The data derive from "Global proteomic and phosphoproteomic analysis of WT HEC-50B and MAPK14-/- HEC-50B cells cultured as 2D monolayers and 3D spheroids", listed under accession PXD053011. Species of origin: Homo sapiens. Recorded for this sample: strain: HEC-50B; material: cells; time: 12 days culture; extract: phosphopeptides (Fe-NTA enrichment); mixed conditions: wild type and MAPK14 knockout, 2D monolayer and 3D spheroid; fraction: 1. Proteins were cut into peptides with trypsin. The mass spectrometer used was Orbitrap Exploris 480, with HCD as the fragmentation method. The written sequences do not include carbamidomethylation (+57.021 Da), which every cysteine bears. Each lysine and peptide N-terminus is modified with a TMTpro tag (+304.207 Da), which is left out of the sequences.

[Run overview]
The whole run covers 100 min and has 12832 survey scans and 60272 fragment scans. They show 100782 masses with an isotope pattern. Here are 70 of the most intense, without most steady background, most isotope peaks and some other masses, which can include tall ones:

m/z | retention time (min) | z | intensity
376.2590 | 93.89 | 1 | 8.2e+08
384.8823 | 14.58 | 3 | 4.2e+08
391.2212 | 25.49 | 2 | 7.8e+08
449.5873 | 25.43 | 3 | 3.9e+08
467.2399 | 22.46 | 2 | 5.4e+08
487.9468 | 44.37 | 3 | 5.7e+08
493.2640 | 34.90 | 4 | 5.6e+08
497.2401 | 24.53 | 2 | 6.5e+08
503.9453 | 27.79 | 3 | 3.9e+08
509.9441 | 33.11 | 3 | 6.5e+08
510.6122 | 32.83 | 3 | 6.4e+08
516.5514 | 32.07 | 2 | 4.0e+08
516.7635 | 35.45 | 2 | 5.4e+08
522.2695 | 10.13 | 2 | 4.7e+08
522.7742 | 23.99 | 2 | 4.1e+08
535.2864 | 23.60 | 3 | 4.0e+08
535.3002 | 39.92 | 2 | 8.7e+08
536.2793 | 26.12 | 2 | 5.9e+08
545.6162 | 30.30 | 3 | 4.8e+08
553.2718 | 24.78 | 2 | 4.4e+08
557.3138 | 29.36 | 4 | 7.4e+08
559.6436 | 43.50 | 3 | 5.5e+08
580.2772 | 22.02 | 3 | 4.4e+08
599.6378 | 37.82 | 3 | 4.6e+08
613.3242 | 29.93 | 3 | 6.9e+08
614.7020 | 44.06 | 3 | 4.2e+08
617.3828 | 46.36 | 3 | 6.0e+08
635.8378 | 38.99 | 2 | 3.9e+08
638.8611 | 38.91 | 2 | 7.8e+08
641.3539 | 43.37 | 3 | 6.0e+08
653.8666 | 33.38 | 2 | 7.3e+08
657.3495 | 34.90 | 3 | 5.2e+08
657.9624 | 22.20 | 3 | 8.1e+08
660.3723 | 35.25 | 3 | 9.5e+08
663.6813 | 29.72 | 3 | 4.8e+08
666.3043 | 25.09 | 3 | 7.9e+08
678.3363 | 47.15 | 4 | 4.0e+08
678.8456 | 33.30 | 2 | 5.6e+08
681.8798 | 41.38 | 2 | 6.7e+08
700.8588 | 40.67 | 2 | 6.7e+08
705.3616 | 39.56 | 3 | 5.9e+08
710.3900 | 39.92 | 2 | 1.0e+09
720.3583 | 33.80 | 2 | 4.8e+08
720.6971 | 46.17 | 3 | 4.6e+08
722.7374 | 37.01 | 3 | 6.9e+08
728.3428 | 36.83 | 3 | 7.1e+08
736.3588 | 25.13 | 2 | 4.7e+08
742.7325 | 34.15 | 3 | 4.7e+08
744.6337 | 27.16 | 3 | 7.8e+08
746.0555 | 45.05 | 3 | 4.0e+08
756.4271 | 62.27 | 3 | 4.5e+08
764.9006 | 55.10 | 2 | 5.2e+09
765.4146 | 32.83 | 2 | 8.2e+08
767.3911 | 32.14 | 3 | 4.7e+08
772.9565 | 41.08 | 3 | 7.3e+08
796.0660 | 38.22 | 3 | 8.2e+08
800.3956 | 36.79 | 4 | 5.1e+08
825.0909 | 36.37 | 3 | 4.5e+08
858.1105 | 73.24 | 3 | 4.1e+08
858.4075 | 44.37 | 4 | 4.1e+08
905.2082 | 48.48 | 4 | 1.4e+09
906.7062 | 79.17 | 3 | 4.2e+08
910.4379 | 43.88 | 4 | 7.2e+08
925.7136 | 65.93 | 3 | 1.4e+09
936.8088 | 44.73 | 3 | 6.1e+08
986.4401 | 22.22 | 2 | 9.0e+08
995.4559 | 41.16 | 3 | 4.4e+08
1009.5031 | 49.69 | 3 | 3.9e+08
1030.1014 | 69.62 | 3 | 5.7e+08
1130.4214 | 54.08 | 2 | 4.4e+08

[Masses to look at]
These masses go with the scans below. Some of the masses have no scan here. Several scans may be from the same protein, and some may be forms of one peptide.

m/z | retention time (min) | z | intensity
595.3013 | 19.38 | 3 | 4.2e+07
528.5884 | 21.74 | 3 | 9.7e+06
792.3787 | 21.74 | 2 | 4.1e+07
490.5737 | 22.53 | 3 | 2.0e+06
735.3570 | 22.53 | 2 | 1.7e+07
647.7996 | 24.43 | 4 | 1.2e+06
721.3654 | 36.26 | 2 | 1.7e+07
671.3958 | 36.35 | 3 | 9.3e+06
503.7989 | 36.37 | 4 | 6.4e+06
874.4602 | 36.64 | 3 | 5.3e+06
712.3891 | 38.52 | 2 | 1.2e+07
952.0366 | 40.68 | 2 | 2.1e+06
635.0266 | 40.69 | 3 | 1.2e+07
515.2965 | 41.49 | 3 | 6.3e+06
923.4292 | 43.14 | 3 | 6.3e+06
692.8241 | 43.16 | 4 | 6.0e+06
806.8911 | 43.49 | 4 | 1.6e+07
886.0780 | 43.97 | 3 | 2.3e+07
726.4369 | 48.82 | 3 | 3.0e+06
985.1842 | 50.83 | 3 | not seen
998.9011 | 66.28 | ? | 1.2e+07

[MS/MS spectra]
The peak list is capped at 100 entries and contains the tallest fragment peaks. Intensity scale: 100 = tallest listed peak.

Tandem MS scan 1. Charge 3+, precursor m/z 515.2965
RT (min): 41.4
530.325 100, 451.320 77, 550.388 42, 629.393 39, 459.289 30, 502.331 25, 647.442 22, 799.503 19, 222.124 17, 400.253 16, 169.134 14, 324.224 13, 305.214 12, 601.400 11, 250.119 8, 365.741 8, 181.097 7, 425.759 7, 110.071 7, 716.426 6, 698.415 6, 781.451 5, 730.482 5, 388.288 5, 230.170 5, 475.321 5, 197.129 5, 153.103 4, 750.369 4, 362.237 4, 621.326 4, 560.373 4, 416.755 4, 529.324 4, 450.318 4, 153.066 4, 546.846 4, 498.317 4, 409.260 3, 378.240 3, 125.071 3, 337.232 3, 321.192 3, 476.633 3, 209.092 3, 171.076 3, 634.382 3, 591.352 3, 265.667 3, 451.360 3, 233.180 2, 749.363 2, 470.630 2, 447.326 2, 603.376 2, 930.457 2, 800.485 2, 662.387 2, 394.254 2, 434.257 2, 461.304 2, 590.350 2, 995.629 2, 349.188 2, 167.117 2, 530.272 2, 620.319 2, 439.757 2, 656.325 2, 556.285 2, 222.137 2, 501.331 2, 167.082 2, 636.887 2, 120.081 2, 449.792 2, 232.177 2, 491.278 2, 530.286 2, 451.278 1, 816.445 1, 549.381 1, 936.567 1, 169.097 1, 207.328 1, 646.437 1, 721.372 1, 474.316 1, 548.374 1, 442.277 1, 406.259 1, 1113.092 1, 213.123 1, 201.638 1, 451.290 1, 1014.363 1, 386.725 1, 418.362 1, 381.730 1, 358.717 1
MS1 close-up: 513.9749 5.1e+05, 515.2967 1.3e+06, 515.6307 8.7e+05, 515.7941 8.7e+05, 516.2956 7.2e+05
Top candidate: PGAVST(+79.97)PVK
Reliability: 99%
Could also be: none
Assigned peaks: b3 530.325, y1 451.320, y2 550.388, b4 629.393, b2 459.289, a3 502.331, y3 647.442, internal-PV-CO 169.134, y3²⁺ 324.224, whole tag 305.214, a4 601.400, y4-H3PO4²⁺ 365.741, b5 716.426, b5-H2O 698.415, y4-H3PO4 730.482, internal-PV 197.129, y5-H3PO4²⁺ 409.260

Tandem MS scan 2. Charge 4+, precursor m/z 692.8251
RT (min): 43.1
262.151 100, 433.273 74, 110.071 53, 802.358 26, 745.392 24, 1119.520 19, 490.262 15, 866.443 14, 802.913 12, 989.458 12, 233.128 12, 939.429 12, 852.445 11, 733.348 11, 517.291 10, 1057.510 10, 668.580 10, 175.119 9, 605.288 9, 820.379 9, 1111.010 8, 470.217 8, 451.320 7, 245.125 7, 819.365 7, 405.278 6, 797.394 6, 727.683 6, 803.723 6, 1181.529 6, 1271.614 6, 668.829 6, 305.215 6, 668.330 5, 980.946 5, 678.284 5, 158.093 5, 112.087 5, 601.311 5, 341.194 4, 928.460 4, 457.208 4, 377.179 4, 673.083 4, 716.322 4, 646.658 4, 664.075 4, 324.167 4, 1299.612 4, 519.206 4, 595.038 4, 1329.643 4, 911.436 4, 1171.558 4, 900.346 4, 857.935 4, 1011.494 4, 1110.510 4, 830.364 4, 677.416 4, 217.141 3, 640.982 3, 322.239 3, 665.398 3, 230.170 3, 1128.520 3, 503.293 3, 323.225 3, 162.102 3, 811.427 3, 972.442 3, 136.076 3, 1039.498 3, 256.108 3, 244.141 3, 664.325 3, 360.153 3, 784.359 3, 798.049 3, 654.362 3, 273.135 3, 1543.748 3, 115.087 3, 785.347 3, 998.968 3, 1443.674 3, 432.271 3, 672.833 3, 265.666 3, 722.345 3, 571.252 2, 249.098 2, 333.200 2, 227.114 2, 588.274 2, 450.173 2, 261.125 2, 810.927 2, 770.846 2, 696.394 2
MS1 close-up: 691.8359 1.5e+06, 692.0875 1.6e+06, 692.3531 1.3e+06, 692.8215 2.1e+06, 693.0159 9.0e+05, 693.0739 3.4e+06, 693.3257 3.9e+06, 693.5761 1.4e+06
Top candidate: QPYPSRPPFDNQHS(+79.97)QDLDSR
Reliability: 99%
Could also be: none
Assigned peaks: y2 262.151, b1 433.273, imm H 110.071, b10²⁺ 745.392, y19-H3PO4²⁺ 1119.520, y4 490.262, b12²⁺ 866.443, y17-H3PO4²⁺ 989.458, internal-PY-CO 233.128, y8-H3PO4 939.429, y6 733.348, b6²⁺ 517.291, parent-H3PO4⁴⁺ isotope 668.580, y1 175.119, y5 605.288, y8-H3PO4²⁺ 470.217, y2-NH3 245.125, y14-H3PO4²⁺ 819.365, a1 405.278, y10-H3PO4 1181.529, parent-H3PO4⁴⁺ 2nd isotope 668.829, whole tag 305.215, parent-H3PO4⁴⁺ 668.330, y1-NH3 158.093, imm R-NH3 112.087, internal-PYPSR 601.311, internal-PSR 341.194, internal-PPFD 457.208, y3 377.179, y6-NH3 716.322, y8²⁺ 519.206, y7 900.346, b12-NH3²⁺ 857.935, a3 665.398, imm Y 136.076, y2-H2O 244.141, y3-NH3 360.153, internal-PPFDN 571.252, internal-PY 261.125, y13-H3PO4²⁺ 770.846

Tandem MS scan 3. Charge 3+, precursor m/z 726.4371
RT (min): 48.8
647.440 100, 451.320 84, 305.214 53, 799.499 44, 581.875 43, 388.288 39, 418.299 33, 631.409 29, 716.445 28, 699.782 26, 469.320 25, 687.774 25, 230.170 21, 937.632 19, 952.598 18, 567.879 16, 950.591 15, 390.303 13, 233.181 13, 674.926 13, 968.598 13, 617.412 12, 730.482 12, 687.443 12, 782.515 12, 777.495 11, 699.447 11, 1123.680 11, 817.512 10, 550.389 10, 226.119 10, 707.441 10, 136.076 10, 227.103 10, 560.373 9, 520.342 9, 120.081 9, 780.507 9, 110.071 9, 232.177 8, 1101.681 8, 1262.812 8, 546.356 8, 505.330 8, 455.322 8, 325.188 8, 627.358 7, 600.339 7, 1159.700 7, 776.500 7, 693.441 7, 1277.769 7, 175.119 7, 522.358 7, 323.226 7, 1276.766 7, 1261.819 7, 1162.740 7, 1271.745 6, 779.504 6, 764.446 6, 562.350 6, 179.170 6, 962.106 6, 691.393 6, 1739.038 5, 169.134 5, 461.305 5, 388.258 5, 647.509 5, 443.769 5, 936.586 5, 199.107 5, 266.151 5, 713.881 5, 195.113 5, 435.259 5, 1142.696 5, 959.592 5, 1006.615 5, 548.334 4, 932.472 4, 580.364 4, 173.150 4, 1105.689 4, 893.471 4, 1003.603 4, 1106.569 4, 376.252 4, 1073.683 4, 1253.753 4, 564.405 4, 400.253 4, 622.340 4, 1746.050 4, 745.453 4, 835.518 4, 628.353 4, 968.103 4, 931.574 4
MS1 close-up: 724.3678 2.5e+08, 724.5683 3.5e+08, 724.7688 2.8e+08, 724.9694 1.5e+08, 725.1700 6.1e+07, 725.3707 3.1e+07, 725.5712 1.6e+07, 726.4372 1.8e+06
Top candidate: ISKPGAVST(+79.97)PVK at M+1
Reliability: 98%
Could also be: none
Assigned peaks: y3 647.440, y1 451.320, whole tag 305.214, b6²⁺ 581.875, b1 418.299, b7²⁺ 631.409, b9-H3PO4²⁺ 716.445, b3²⁺ 469.320, b3 937.632, a1 390.303, b8²⁺ 674.926, y4-H3PO4 730.482, y5-H3PO4 817.512, y2 550.389, internal-PGA 226.119, b7 isotope 1262.812, b5²⁺ 546.356, b2 505.330, internal-PGAV 325.188, parent-H3PO4³⁺ 693.441, b7 1261.819, b6 1162.740

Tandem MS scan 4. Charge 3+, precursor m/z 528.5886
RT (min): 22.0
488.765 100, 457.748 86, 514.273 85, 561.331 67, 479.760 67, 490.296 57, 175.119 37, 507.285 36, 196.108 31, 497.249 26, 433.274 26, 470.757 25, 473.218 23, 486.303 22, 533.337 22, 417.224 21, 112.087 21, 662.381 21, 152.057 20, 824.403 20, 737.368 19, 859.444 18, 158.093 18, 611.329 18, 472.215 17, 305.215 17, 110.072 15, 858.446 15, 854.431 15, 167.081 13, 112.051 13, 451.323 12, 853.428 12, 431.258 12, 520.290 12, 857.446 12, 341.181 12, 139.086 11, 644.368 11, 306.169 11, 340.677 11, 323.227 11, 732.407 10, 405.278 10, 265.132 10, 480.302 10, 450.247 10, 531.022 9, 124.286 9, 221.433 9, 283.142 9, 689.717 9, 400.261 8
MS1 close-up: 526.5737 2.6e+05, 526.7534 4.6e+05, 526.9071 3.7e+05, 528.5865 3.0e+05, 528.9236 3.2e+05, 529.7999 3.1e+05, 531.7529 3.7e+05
Top candidate: GAGATSGS(+79.97)PPAGRN
Reliability: 98%
Could also be: none
Assigned peaks: y5 514.273, b4 561.331, b3 490.296, y5-NH3 497.249, b2 433.274, a4 533.337, y4 417.224, imm R-NH3 112.087, b5 662.381, y9-H3PO4 824.403, y8-H3PO4 737.368, y6 611.329, whole tag 305.215, b5-H2O 644.368, y6²⁺ 306.169, y7-H3PO4²⁺ 340.677, a2 405.278

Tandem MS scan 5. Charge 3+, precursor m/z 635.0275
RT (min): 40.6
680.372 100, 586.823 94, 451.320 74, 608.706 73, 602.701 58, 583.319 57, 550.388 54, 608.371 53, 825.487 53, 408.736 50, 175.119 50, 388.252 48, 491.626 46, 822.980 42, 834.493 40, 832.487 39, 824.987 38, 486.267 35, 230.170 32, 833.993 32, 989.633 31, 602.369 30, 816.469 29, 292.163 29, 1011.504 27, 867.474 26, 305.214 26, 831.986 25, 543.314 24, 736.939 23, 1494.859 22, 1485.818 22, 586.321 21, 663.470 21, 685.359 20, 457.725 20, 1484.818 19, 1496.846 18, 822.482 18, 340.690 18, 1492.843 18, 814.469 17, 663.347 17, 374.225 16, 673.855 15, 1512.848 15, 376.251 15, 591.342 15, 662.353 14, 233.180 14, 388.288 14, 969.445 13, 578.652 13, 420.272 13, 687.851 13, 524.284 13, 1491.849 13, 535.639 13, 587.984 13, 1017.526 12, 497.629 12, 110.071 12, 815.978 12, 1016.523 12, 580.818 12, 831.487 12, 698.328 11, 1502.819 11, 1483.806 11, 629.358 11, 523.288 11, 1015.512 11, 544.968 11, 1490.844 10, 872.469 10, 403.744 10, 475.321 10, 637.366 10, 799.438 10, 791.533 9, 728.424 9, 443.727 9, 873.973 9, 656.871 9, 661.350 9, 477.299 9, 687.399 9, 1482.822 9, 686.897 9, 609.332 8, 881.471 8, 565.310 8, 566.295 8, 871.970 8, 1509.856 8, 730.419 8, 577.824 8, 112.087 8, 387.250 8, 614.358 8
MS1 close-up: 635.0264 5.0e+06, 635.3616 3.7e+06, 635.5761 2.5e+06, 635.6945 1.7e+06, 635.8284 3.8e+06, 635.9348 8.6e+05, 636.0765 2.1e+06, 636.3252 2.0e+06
Top candidate: ATNRS(+79.97)PTQIVK
Reliability: 99%
Could also be: none
Assigned peaks: y1 451.320, parent-H3PO4³⁺ isotope 602.701, y2 550.388, b5-H3PO4²⁺ 408.736, y6 989.633, parent-H3PO4³⁺ 602.369, b5-H3PO4 816.469, b6 1011.504, whole tag 305.214, y3 663.470, b5²⁺ 457.725, b4²⁺ 374.225, b1 376.251, b3 591.342, parent-NH3³⁺ 629.358, y4 791.533, y8²⁺ 656.871, b2 477.299, b4-NH3 730.419, imm R-NH3 112.087

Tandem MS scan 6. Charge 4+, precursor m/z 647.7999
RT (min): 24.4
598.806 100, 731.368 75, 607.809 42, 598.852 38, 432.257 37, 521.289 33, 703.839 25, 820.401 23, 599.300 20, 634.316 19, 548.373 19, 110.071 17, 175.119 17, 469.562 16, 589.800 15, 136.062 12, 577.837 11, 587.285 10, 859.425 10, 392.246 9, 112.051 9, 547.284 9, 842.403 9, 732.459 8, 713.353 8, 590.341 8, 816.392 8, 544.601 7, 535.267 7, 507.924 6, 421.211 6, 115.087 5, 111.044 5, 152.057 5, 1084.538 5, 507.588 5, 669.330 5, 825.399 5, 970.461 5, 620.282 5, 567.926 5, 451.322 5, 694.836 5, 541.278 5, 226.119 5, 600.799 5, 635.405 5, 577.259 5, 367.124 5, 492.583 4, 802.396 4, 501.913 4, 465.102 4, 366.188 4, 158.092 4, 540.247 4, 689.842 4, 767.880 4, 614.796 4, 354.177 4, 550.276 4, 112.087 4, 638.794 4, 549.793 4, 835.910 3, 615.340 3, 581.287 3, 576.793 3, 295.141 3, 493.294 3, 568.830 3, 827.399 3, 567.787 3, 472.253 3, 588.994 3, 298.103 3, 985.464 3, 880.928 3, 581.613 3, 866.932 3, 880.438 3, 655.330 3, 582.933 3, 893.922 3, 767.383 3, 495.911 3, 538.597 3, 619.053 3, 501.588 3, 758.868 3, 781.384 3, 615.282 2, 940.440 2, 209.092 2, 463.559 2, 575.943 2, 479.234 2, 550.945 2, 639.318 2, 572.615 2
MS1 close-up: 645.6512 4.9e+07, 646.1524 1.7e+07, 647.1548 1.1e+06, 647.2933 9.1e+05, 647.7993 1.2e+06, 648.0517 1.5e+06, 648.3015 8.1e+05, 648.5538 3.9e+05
Top candidate: SEPSDHSRHSPQQPS(+79.97)N(+0.98)GSLR
Reliability: 75%
Could also be: none
Assigned peaks: y4 432.257, b2 521.289, b10-H2O²⁺ 703.839, b5 820.401, imm H 110.071, y1 175.119, b1 392.246, y5 547.284, y7-H3PO4 713.353, b12-H2O²⁺ 816.392, y8-H3PO4²⁺ 421.211, b9²⁺ 669.330, b12²⁺ 825.399, b8²⁺ 600.799, b5-H2O 802.396, y1-NH3 158.092, y14-H3PO4²⁺ isotope 767.880, internal-PQQ 354.177, imm R-NH3 112.087, y15-H3PO4²⁺ 835.910, a2 493.294, y18-H3PO4²⁺ 985.464, y14-H3PO4²⁺ 767.383, b6²⁺ 479.234

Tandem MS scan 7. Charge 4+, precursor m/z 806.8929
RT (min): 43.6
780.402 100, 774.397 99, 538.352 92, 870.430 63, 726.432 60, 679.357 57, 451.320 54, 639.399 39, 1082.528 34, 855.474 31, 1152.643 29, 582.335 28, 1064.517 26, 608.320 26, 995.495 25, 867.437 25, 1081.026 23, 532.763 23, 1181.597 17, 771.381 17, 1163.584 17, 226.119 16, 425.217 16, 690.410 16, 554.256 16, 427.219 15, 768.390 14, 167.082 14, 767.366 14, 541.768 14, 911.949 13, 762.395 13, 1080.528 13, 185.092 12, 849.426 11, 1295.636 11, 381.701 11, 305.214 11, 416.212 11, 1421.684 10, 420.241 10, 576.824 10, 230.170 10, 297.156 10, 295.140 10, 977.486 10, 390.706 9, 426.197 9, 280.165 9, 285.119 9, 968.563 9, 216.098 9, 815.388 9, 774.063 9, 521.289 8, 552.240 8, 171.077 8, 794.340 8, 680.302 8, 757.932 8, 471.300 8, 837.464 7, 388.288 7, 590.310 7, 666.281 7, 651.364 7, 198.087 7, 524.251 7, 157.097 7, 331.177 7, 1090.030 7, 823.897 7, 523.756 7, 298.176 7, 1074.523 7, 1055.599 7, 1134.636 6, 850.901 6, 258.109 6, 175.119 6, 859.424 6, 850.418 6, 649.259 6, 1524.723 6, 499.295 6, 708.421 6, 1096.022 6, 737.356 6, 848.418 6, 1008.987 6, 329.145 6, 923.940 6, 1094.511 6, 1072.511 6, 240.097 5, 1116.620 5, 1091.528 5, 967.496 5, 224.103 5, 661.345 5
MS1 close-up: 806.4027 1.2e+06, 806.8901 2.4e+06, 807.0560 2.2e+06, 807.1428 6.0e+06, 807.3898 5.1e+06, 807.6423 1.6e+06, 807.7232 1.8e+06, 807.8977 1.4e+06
Top candidate: DTSATSQSVNGS(+79.97)PQAEQPSLESTSK
Reliability: 99%
Could also be: none
Assigned peaks: b5 780.402, y2 538.352, y4 726.432, b4 679.357, y1 451.320, y3 639.399, b8 1082.528, y5 855.474, y8 1152.643, b8-H2O 1064.517, b3 608.320, b7 995.495, b6 867.437, b9 1181.597, b9-H2O 1163.584, internal-PQ 226.119, internal-PQAEQ 554.256, internal-PSLE 427.219, internal-PS-H2O 167.082, b5-H2O 762.395, internal-PS 185.092, b6-H2O 849.426, b10 1295.636, whole tag 305.214, b12-H3PO4 1421.684, b1 420.241, y8²⁺ 576.824, internal-PQA 297.156, b7-H2O 977.486, internal-PQAE 426.197, internal-PSL-H2O 280.165, y6 968.563, internal-SQ 216.098, b2 521.289, y5-H2O 837.464, b3-H2O 590.310, a4 651.364, internal-SQ-H2O 198.087, internal-PS-CO 157.097, internal-PSL 298.176, y7 1055.599, y8-H2O 1134.636, internal-EQ 258.109, y4-H2O 708.421, internal-QAE 329.145, internal-EQ-H2O 240.097, a7 967.496, b4-H2O 661.345

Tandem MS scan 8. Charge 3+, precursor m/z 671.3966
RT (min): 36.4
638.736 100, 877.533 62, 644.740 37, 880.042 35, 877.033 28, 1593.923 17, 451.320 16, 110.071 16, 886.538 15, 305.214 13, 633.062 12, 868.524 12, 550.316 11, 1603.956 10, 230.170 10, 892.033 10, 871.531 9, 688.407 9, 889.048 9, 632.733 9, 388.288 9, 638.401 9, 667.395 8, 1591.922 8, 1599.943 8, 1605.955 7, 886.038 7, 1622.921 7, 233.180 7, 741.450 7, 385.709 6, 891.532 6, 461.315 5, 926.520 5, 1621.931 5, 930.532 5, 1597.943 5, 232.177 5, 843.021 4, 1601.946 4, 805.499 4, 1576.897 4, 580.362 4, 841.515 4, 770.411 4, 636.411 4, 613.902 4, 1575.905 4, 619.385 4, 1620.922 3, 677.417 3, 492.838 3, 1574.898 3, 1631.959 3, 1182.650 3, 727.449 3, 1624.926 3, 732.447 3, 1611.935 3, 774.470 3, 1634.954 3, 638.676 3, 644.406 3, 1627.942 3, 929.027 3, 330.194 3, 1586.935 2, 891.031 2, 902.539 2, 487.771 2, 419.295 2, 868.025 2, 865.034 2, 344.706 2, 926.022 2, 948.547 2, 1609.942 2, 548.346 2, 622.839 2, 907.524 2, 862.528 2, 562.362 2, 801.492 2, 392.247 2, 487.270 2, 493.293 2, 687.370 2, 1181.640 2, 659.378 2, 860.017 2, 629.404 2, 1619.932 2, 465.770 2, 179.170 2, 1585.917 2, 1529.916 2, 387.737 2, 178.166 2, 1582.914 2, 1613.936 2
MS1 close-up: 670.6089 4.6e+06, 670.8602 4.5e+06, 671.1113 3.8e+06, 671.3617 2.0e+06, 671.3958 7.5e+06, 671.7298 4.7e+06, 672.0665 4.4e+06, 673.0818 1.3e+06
Top candidate: RSAS(+79.97)LETKK
Reliability: 99%
Could also be: none
Assigned peaks: parent-H3PO4³⁺ 638.736, y1 451.320, whole tag 305.214, b4-H3PO4 688.407, b1 461.315, b6-H3PO4 930.532, y5²⁺ 613.902, b3 619.385, y3²⁺ 492.838, y8-H3PO4²⁺ 727.449, b8-H3PO4²⁺ 732.447, b4-H3PO4²⁺ 344.706, b2 548.346, b5-H3PO4 801.492, b6-H3PO4²⁺ 465.770

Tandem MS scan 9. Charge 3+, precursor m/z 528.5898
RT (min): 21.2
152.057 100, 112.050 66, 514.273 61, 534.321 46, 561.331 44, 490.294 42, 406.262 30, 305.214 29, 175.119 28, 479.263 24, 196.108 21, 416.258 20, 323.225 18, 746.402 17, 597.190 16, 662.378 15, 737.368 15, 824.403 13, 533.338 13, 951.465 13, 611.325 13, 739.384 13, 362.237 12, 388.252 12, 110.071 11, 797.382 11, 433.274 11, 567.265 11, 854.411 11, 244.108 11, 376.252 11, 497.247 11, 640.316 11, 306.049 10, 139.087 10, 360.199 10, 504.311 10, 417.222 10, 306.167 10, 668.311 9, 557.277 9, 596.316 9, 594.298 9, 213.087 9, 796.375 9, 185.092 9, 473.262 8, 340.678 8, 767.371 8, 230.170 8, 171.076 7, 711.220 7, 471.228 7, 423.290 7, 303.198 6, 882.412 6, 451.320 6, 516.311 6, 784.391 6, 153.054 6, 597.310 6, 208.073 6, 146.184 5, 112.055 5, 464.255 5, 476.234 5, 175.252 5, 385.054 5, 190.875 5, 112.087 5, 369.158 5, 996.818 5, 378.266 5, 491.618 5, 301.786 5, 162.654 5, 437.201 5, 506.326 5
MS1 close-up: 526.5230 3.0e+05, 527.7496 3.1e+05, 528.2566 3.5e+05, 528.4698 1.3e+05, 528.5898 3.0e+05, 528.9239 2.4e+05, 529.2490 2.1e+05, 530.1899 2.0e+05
Same precursor as scan 4. Shared peaks include scan 4's b2, b3, b4, b5, y4, y5, y6 and y6²⁺.
Top candidate: GAGATSGS(+79.97)PPAGRN
Reliability: 98%
Could also be: none
Assigned peaks: y5 514.273, b4 561.331, b3 490.294, whole tag 305.214, b5 662.378, y8-H3PO4 737.368, y9-H3PO4 824.403, a4 533.338, y6 611.325, b1 362.237, b2 433.274, y5-NH3 497.247, y4 417.222, y6²⁺ 306.167, y6-NH3 594.298, y7-H3PO4²⁺ 340.678, imm R-NH3 112.087

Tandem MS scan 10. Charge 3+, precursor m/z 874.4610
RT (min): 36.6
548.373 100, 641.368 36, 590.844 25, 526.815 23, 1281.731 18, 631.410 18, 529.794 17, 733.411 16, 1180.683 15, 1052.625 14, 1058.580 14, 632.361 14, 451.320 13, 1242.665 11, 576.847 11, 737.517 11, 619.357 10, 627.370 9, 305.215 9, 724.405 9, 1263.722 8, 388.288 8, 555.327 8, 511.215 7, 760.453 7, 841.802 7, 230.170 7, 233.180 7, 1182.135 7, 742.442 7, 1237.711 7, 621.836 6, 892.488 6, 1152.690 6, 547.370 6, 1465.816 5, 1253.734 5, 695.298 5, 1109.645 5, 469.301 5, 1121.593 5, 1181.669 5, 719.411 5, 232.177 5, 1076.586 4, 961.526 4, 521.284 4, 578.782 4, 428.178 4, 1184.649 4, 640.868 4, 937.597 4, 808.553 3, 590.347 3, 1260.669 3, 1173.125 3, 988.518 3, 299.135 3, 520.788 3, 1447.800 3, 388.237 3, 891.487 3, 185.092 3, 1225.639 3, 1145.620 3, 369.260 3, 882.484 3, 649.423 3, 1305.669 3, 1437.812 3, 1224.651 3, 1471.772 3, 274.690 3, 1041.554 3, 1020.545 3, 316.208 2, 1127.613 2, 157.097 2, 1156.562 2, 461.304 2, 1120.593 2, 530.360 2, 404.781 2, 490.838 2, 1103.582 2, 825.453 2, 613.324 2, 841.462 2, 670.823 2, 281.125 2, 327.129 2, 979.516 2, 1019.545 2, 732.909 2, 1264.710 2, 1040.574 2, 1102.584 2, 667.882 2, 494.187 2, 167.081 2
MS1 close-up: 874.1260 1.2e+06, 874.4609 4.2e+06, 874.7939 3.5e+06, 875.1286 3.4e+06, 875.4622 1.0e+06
Top candidate: no confident match

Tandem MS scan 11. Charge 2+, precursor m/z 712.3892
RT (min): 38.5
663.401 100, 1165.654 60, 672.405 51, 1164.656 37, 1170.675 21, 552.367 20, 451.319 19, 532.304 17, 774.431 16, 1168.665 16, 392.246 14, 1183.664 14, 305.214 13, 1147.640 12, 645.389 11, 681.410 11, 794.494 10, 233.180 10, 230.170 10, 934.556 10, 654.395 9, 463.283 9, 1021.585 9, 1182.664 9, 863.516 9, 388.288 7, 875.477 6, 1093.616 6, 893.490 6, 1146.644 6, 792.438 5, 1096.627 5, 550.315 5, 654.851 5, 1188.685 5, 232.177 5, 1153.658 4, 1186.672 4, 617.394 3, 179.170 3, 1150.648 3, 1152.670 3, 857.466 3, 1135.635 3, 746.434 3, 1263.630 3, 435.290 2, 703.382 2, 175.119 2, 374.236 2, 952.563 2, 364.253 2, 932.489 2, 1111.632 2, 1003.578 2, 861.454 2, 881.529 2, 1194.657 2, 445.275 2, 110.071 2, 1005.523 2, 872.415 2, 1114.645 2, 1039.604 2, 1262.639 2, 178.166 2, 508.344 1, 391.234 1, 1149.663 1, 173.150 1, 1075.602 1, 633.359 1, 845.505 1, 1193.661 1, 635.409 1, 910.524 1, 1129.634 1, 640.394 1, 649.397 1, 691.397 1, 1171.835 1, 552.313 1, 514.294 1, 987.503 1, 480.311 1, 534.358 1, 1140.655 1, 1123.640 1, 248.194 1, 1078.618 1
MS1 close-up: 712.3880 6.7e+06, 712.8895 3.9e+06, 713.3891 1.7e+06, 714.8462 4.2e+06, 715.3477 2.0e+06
Top candidate: SAS(+79.97)LETK
Reliability: 99%
Could also be: none
Assigned peaks: parent-H3PO4²⁺ 663.401, y2 552.367, y1 451.319, b3-H3PO4 532.304, b5-H3PO4 774.431, b1 392.246, whole tag 305.214, b4-H3PO4 645.389, y3 681.410, y4 794.494, y6-H3PO4 934.556, b2 463.283, y5-H3PO4 863.516, b6-H3PO4 875.477, a2 435.290, parent-H2O²⁺ 703.382, a1 364.253, b2-H2O 445.275, b5 872.415, y2-H2O 534.358

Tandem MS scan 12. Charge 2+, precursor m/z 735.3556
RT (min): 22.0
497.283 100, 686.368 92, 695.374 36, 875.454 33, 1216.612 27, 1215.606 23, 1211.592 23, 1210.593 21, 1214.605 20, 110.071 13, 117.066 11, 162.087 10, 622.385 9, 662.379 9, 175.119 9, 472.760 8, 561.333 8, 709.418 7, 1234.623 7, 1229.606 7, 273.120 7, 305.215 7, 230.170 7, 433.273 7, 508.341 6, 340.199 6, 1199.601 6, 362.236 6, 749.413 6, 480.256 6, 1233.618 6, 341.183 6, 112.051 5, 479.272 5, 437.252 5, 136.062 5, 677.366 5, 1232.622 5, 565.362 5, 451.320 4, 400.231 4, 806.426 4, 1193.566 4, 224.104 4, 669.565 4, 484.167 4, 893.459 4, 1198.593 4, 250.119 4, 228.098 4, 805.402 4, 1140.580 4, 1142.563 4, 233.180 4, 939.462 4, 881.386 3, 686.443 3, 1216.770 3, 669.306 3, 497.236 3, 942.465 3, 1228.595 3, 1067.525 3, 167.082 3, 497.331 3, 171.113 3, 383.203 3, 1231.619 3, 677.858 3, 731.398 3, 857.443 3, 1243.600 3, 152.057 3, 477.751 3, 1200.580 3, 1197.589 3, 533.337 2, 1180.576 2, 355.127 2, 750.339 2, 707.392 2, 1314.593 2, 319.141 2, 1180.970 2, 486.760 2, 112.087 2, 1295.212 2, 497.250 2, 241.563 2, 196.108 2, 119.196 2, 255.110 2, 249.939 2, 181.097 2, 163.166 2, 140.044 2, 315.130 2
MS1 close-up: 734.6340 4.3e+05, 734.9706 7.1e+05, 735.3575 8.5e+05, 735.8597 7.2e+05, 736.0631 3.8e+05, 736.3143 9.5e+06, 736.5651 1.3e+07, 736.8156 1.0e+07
Compared with scan 4, this peptide measures about 114.05 Da lighter. Recurring here: that scan's b2, b4 and b5. Moved by the same mass: that scan's y5 to 400.231 (y4 here), y6 to 497.283 (y5 here).
Top candidate: GAGATSGS(+79.97)PPAGR
Reliability: 99%
Could also be: none
Assigned peaks: y5 497.283, parent-H3PO4²⁺ 686.368, b8-H3PO4 875.454, b5 662.379, y1 175.119, b4 561.333, whole tag 305.215, b2 433.273, b1 362.236, b6 749.413, y5-NH3 480.256, y4 400.231, b7 806.426, y11-H3PO4 939.462, y4-NH3 383.203, b6-H2O 731.398, a4 533.337, imm R-NH3 112.087

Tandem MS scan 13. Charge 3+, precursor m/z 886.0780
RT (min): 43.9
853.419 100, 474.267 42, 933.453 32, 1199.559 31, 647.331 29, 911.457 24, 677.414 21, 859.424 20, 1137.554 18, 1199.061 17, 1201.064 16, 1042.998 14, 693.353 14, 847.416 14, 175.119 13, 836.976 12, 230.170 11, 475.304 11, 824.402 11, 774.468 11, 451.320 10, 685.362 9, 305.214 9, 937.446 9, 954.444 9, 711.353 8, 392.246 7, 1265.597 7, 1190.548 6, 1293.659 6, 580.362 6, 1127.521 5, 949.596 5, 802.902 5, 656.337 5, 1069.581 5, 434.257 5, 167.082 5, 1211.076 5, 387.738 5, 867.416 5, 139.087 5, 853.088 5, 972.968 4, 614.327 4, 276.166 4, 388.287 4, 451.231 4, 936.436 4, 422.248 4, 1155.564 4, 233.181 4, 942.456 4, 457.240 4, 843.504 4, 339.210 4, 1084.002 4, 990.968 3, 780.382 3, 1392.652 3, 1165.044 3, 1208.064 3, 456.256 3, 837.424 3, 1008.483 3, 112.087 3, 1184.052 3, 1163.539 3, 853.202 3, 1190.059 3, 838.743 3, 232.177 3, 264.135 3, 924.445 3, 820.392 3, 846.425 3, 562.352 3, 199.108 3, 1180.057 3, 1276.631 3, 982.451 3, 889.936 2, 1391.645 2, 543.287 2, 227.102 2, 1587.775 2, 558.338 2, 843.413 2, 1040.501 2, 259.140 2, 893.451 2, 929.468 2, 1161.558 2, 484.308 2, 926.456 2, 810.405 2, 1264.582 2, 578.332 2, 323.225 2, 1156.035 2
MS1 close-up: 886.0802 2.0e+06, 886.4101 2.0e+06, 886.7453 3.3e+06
Top candidate: SWDSSSPVDRPEPEAAS(+79.97)PTTR
Reliability: 99%
Could also be: none
Assigned peaks: parent-H3PO4³⁺ 853.419, y4 474.267, y18-H3PO4²⁺ 933.453, y12-H3PO4²⁺ 647.331, y9-H3PO4 911.457, y11-H3PO4 1137.554, b17-H3PO4²⁺ 1042.998, b3 693.353, y1 175.119, b12²⁺ 824.402, y7-H3PO4 685.362, whole tag 305.214, b14²⁺ 937.446, b6 954.444, b10²⁺ 711.353, b1 392.246, b9 1265.597, y12-H3PO4 1293.659, y15-H3PO4²⁺ 802.902, b5 867.416, b15²⁺ 972.968, y6-H3PO4 614.327, y2 276.166, b6-H2O 936.436, y4-NH3 457.240, y20-H3PO4²⁺ 1084.002, y19-H3PO4²⁺ 990.968, b4 780.382, y12 isotope 1392.652, y4-H2O 456.256, b16²⁺ 1008.483, imm R-NH3 112.087, y16-H3PO4²⁺ 846.425, internal-PT 199.108, y18²⁺ 982.451, y17-H3PO4²⁺ 889.936, y12 1391.645, y5-H3PO4 543.287, internal-PE 227.102, y10-H3PO4 1040.501, y2-NH3 259.140, a6 926.456, b2 578.332

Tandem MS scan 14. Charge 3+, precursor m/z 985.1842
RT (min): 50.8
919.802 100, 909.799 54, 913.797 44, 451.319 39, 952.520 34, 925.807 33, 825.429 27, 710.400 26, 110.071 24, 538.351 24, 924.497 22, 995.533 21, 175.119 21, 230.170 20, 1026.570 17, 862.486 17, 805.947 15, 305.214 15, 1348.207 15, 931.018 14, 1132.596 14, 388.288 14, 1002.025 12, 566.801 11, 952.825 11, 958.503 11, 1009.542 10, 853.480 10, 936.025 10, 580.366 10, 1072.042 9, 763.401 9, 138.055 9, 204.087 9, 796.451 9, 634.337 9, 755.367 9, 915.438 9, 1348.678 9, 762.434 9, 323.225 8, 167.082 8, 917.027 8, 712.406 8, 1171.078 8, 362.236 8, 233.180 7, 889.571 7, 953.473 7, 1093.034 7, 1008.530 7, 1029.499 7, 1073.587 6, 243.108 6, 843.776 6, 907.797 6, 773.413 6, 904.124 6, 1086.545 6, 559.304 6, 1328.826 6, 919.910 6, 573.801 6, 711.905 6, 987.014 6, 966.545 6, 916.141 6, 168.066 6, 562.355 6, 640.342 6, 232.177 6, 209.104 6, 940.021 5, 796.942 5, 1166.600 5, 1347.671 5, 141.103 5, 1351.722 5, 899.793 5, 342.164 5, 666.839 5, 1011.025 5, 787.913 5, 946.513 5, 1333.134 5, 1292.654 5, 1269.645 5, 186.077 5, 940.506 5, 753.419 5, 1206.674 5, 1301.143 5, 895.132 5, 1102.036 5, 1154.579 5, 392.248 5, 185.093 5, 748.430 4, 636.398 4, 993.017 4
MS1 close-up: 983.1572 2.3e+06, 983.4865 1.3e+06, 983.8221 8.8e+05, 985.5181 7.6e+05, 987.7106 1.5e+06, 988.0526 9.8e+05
Top candidate: SAKS(+79.97)EESLTSLHAVDGDSK
Reliability: 55%
Could also be: SAKSEES(+79.97)LTSLHAVDGDSK 30%; S(+79.97)AKSEESLTSLHAVDGDSK 5%
Same sequence; the site is what is uncertain.
Assigned peaks, assuming the first: y1 451.319, parent-H3PO4³⁺ 952.520, y5 825.429, y4 710.400, imm H 110.071, y2 538.351, y6 924.497, y7 995.533, b11-H3PO4²⁺ 862.486, b10-H3PO4²⁺ 805.947, whole tag 305.214, b12-H3PO4²⁺ 931.018, y8 1132.596, y8²⁺ 566.801, b9-H3PO4²⁺ 762.434, b8-H3PO4²⁺ isotope 712.406, b15-H3PO4²⁺ 1073.587, b8-H3PO4²⁺ 711.905, b13-H3PO4²⁺ 966.545, b1 392.248

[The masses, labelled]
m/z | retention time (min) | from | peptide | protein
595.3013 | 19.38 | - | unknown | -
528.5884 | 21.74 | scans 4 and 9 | GAGATSGS(+79.97)PPAGRN | MGMT
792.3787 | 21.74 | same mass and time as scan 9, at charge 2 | GAGATSGS(+79.97)PPAGRN | MGMT
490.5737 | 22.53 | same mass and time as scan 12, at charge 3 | GAGATSGS(+79.97)PPAGR | MGMT
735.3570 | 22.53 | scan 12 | GAGATSGS(+79.97)PPAGR | MGMT
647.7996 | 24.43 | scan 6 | SEPSDHSRHSPQQPS(+79.97)N(+0.98)GSLR (uncertain) | TJP1, if the peptide is right
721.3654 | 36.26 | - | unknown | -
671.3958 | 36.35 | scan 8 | RSAS(+79.97)LETKK | TJP1
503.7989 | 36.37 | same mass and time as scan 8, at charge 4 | RSAS(+79.97)LETKK | TJP1
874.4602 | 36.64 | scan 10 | unknown | -
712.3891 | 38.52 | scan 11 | SAS(+79.97)LETK | TJP1
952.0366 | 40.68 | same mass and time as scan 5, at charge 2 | ATNRS(+79.97)PTQIVK | ARHGAP32
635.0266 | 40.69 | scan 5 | ATNRS(+79.97)PTQIVK | ARHGAP32
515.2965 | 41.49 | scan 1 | PGAVST(+79.97)PVK | TJP1
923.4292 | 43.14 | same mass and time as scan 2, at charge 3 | QPYPSRPPFDNQHS(+79.97)QDLDSR | TJP1
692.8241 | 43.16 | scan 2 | QPYPSRPPFDNQHS(+79.97)QDLDSR | TJP1
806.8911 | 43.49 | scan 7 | DTSATSQSVNGS(+79.97)PQAEQPSLESTSK | ZC3HC1
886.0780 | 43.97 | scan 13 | SWDSSSPVDRPEPEAAS(+79.97)PTTR | ZC3HC1
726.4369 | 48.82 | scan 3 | ISKPGAVST(+79.97)PVK at M+1 | TJP1
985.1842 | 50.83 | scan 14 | SAKS(+79.97)EESLTSLHAVDGDSK (site uncertain) | ARHGAP32
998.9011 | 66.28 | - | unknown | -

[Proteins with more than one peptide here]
- Scans 1, 2, 3, 8 and 11: 5 peptides of Tight junction protein 1 (TJP1, Q07157). These scans cover residues 346-357, 1098-1117 and 1275-1283 of its 1748 residues. Scan 6 may belong here too.
- Scans 4, 9 and 12: 2 peptides of Methylated-DNA--protein-cysteine methyltransferase (MGMT, P16455). These scans cover residues 194-207 of its 207 residues.
- Scans 5 and 14: 2 peptides of Rho GTPase-activating protein 32 (ARHGAP32, A7KAX9). These scans cover residues 703-721 and 948-958 of its 2087 residues.
- Scans 7 and 13: 2 peptides of Zinc finger C3HC-type protein 1 (ZC3HC1, Q86WB0). These scans cover residues 51-75 and 354-374 of its 502 residues.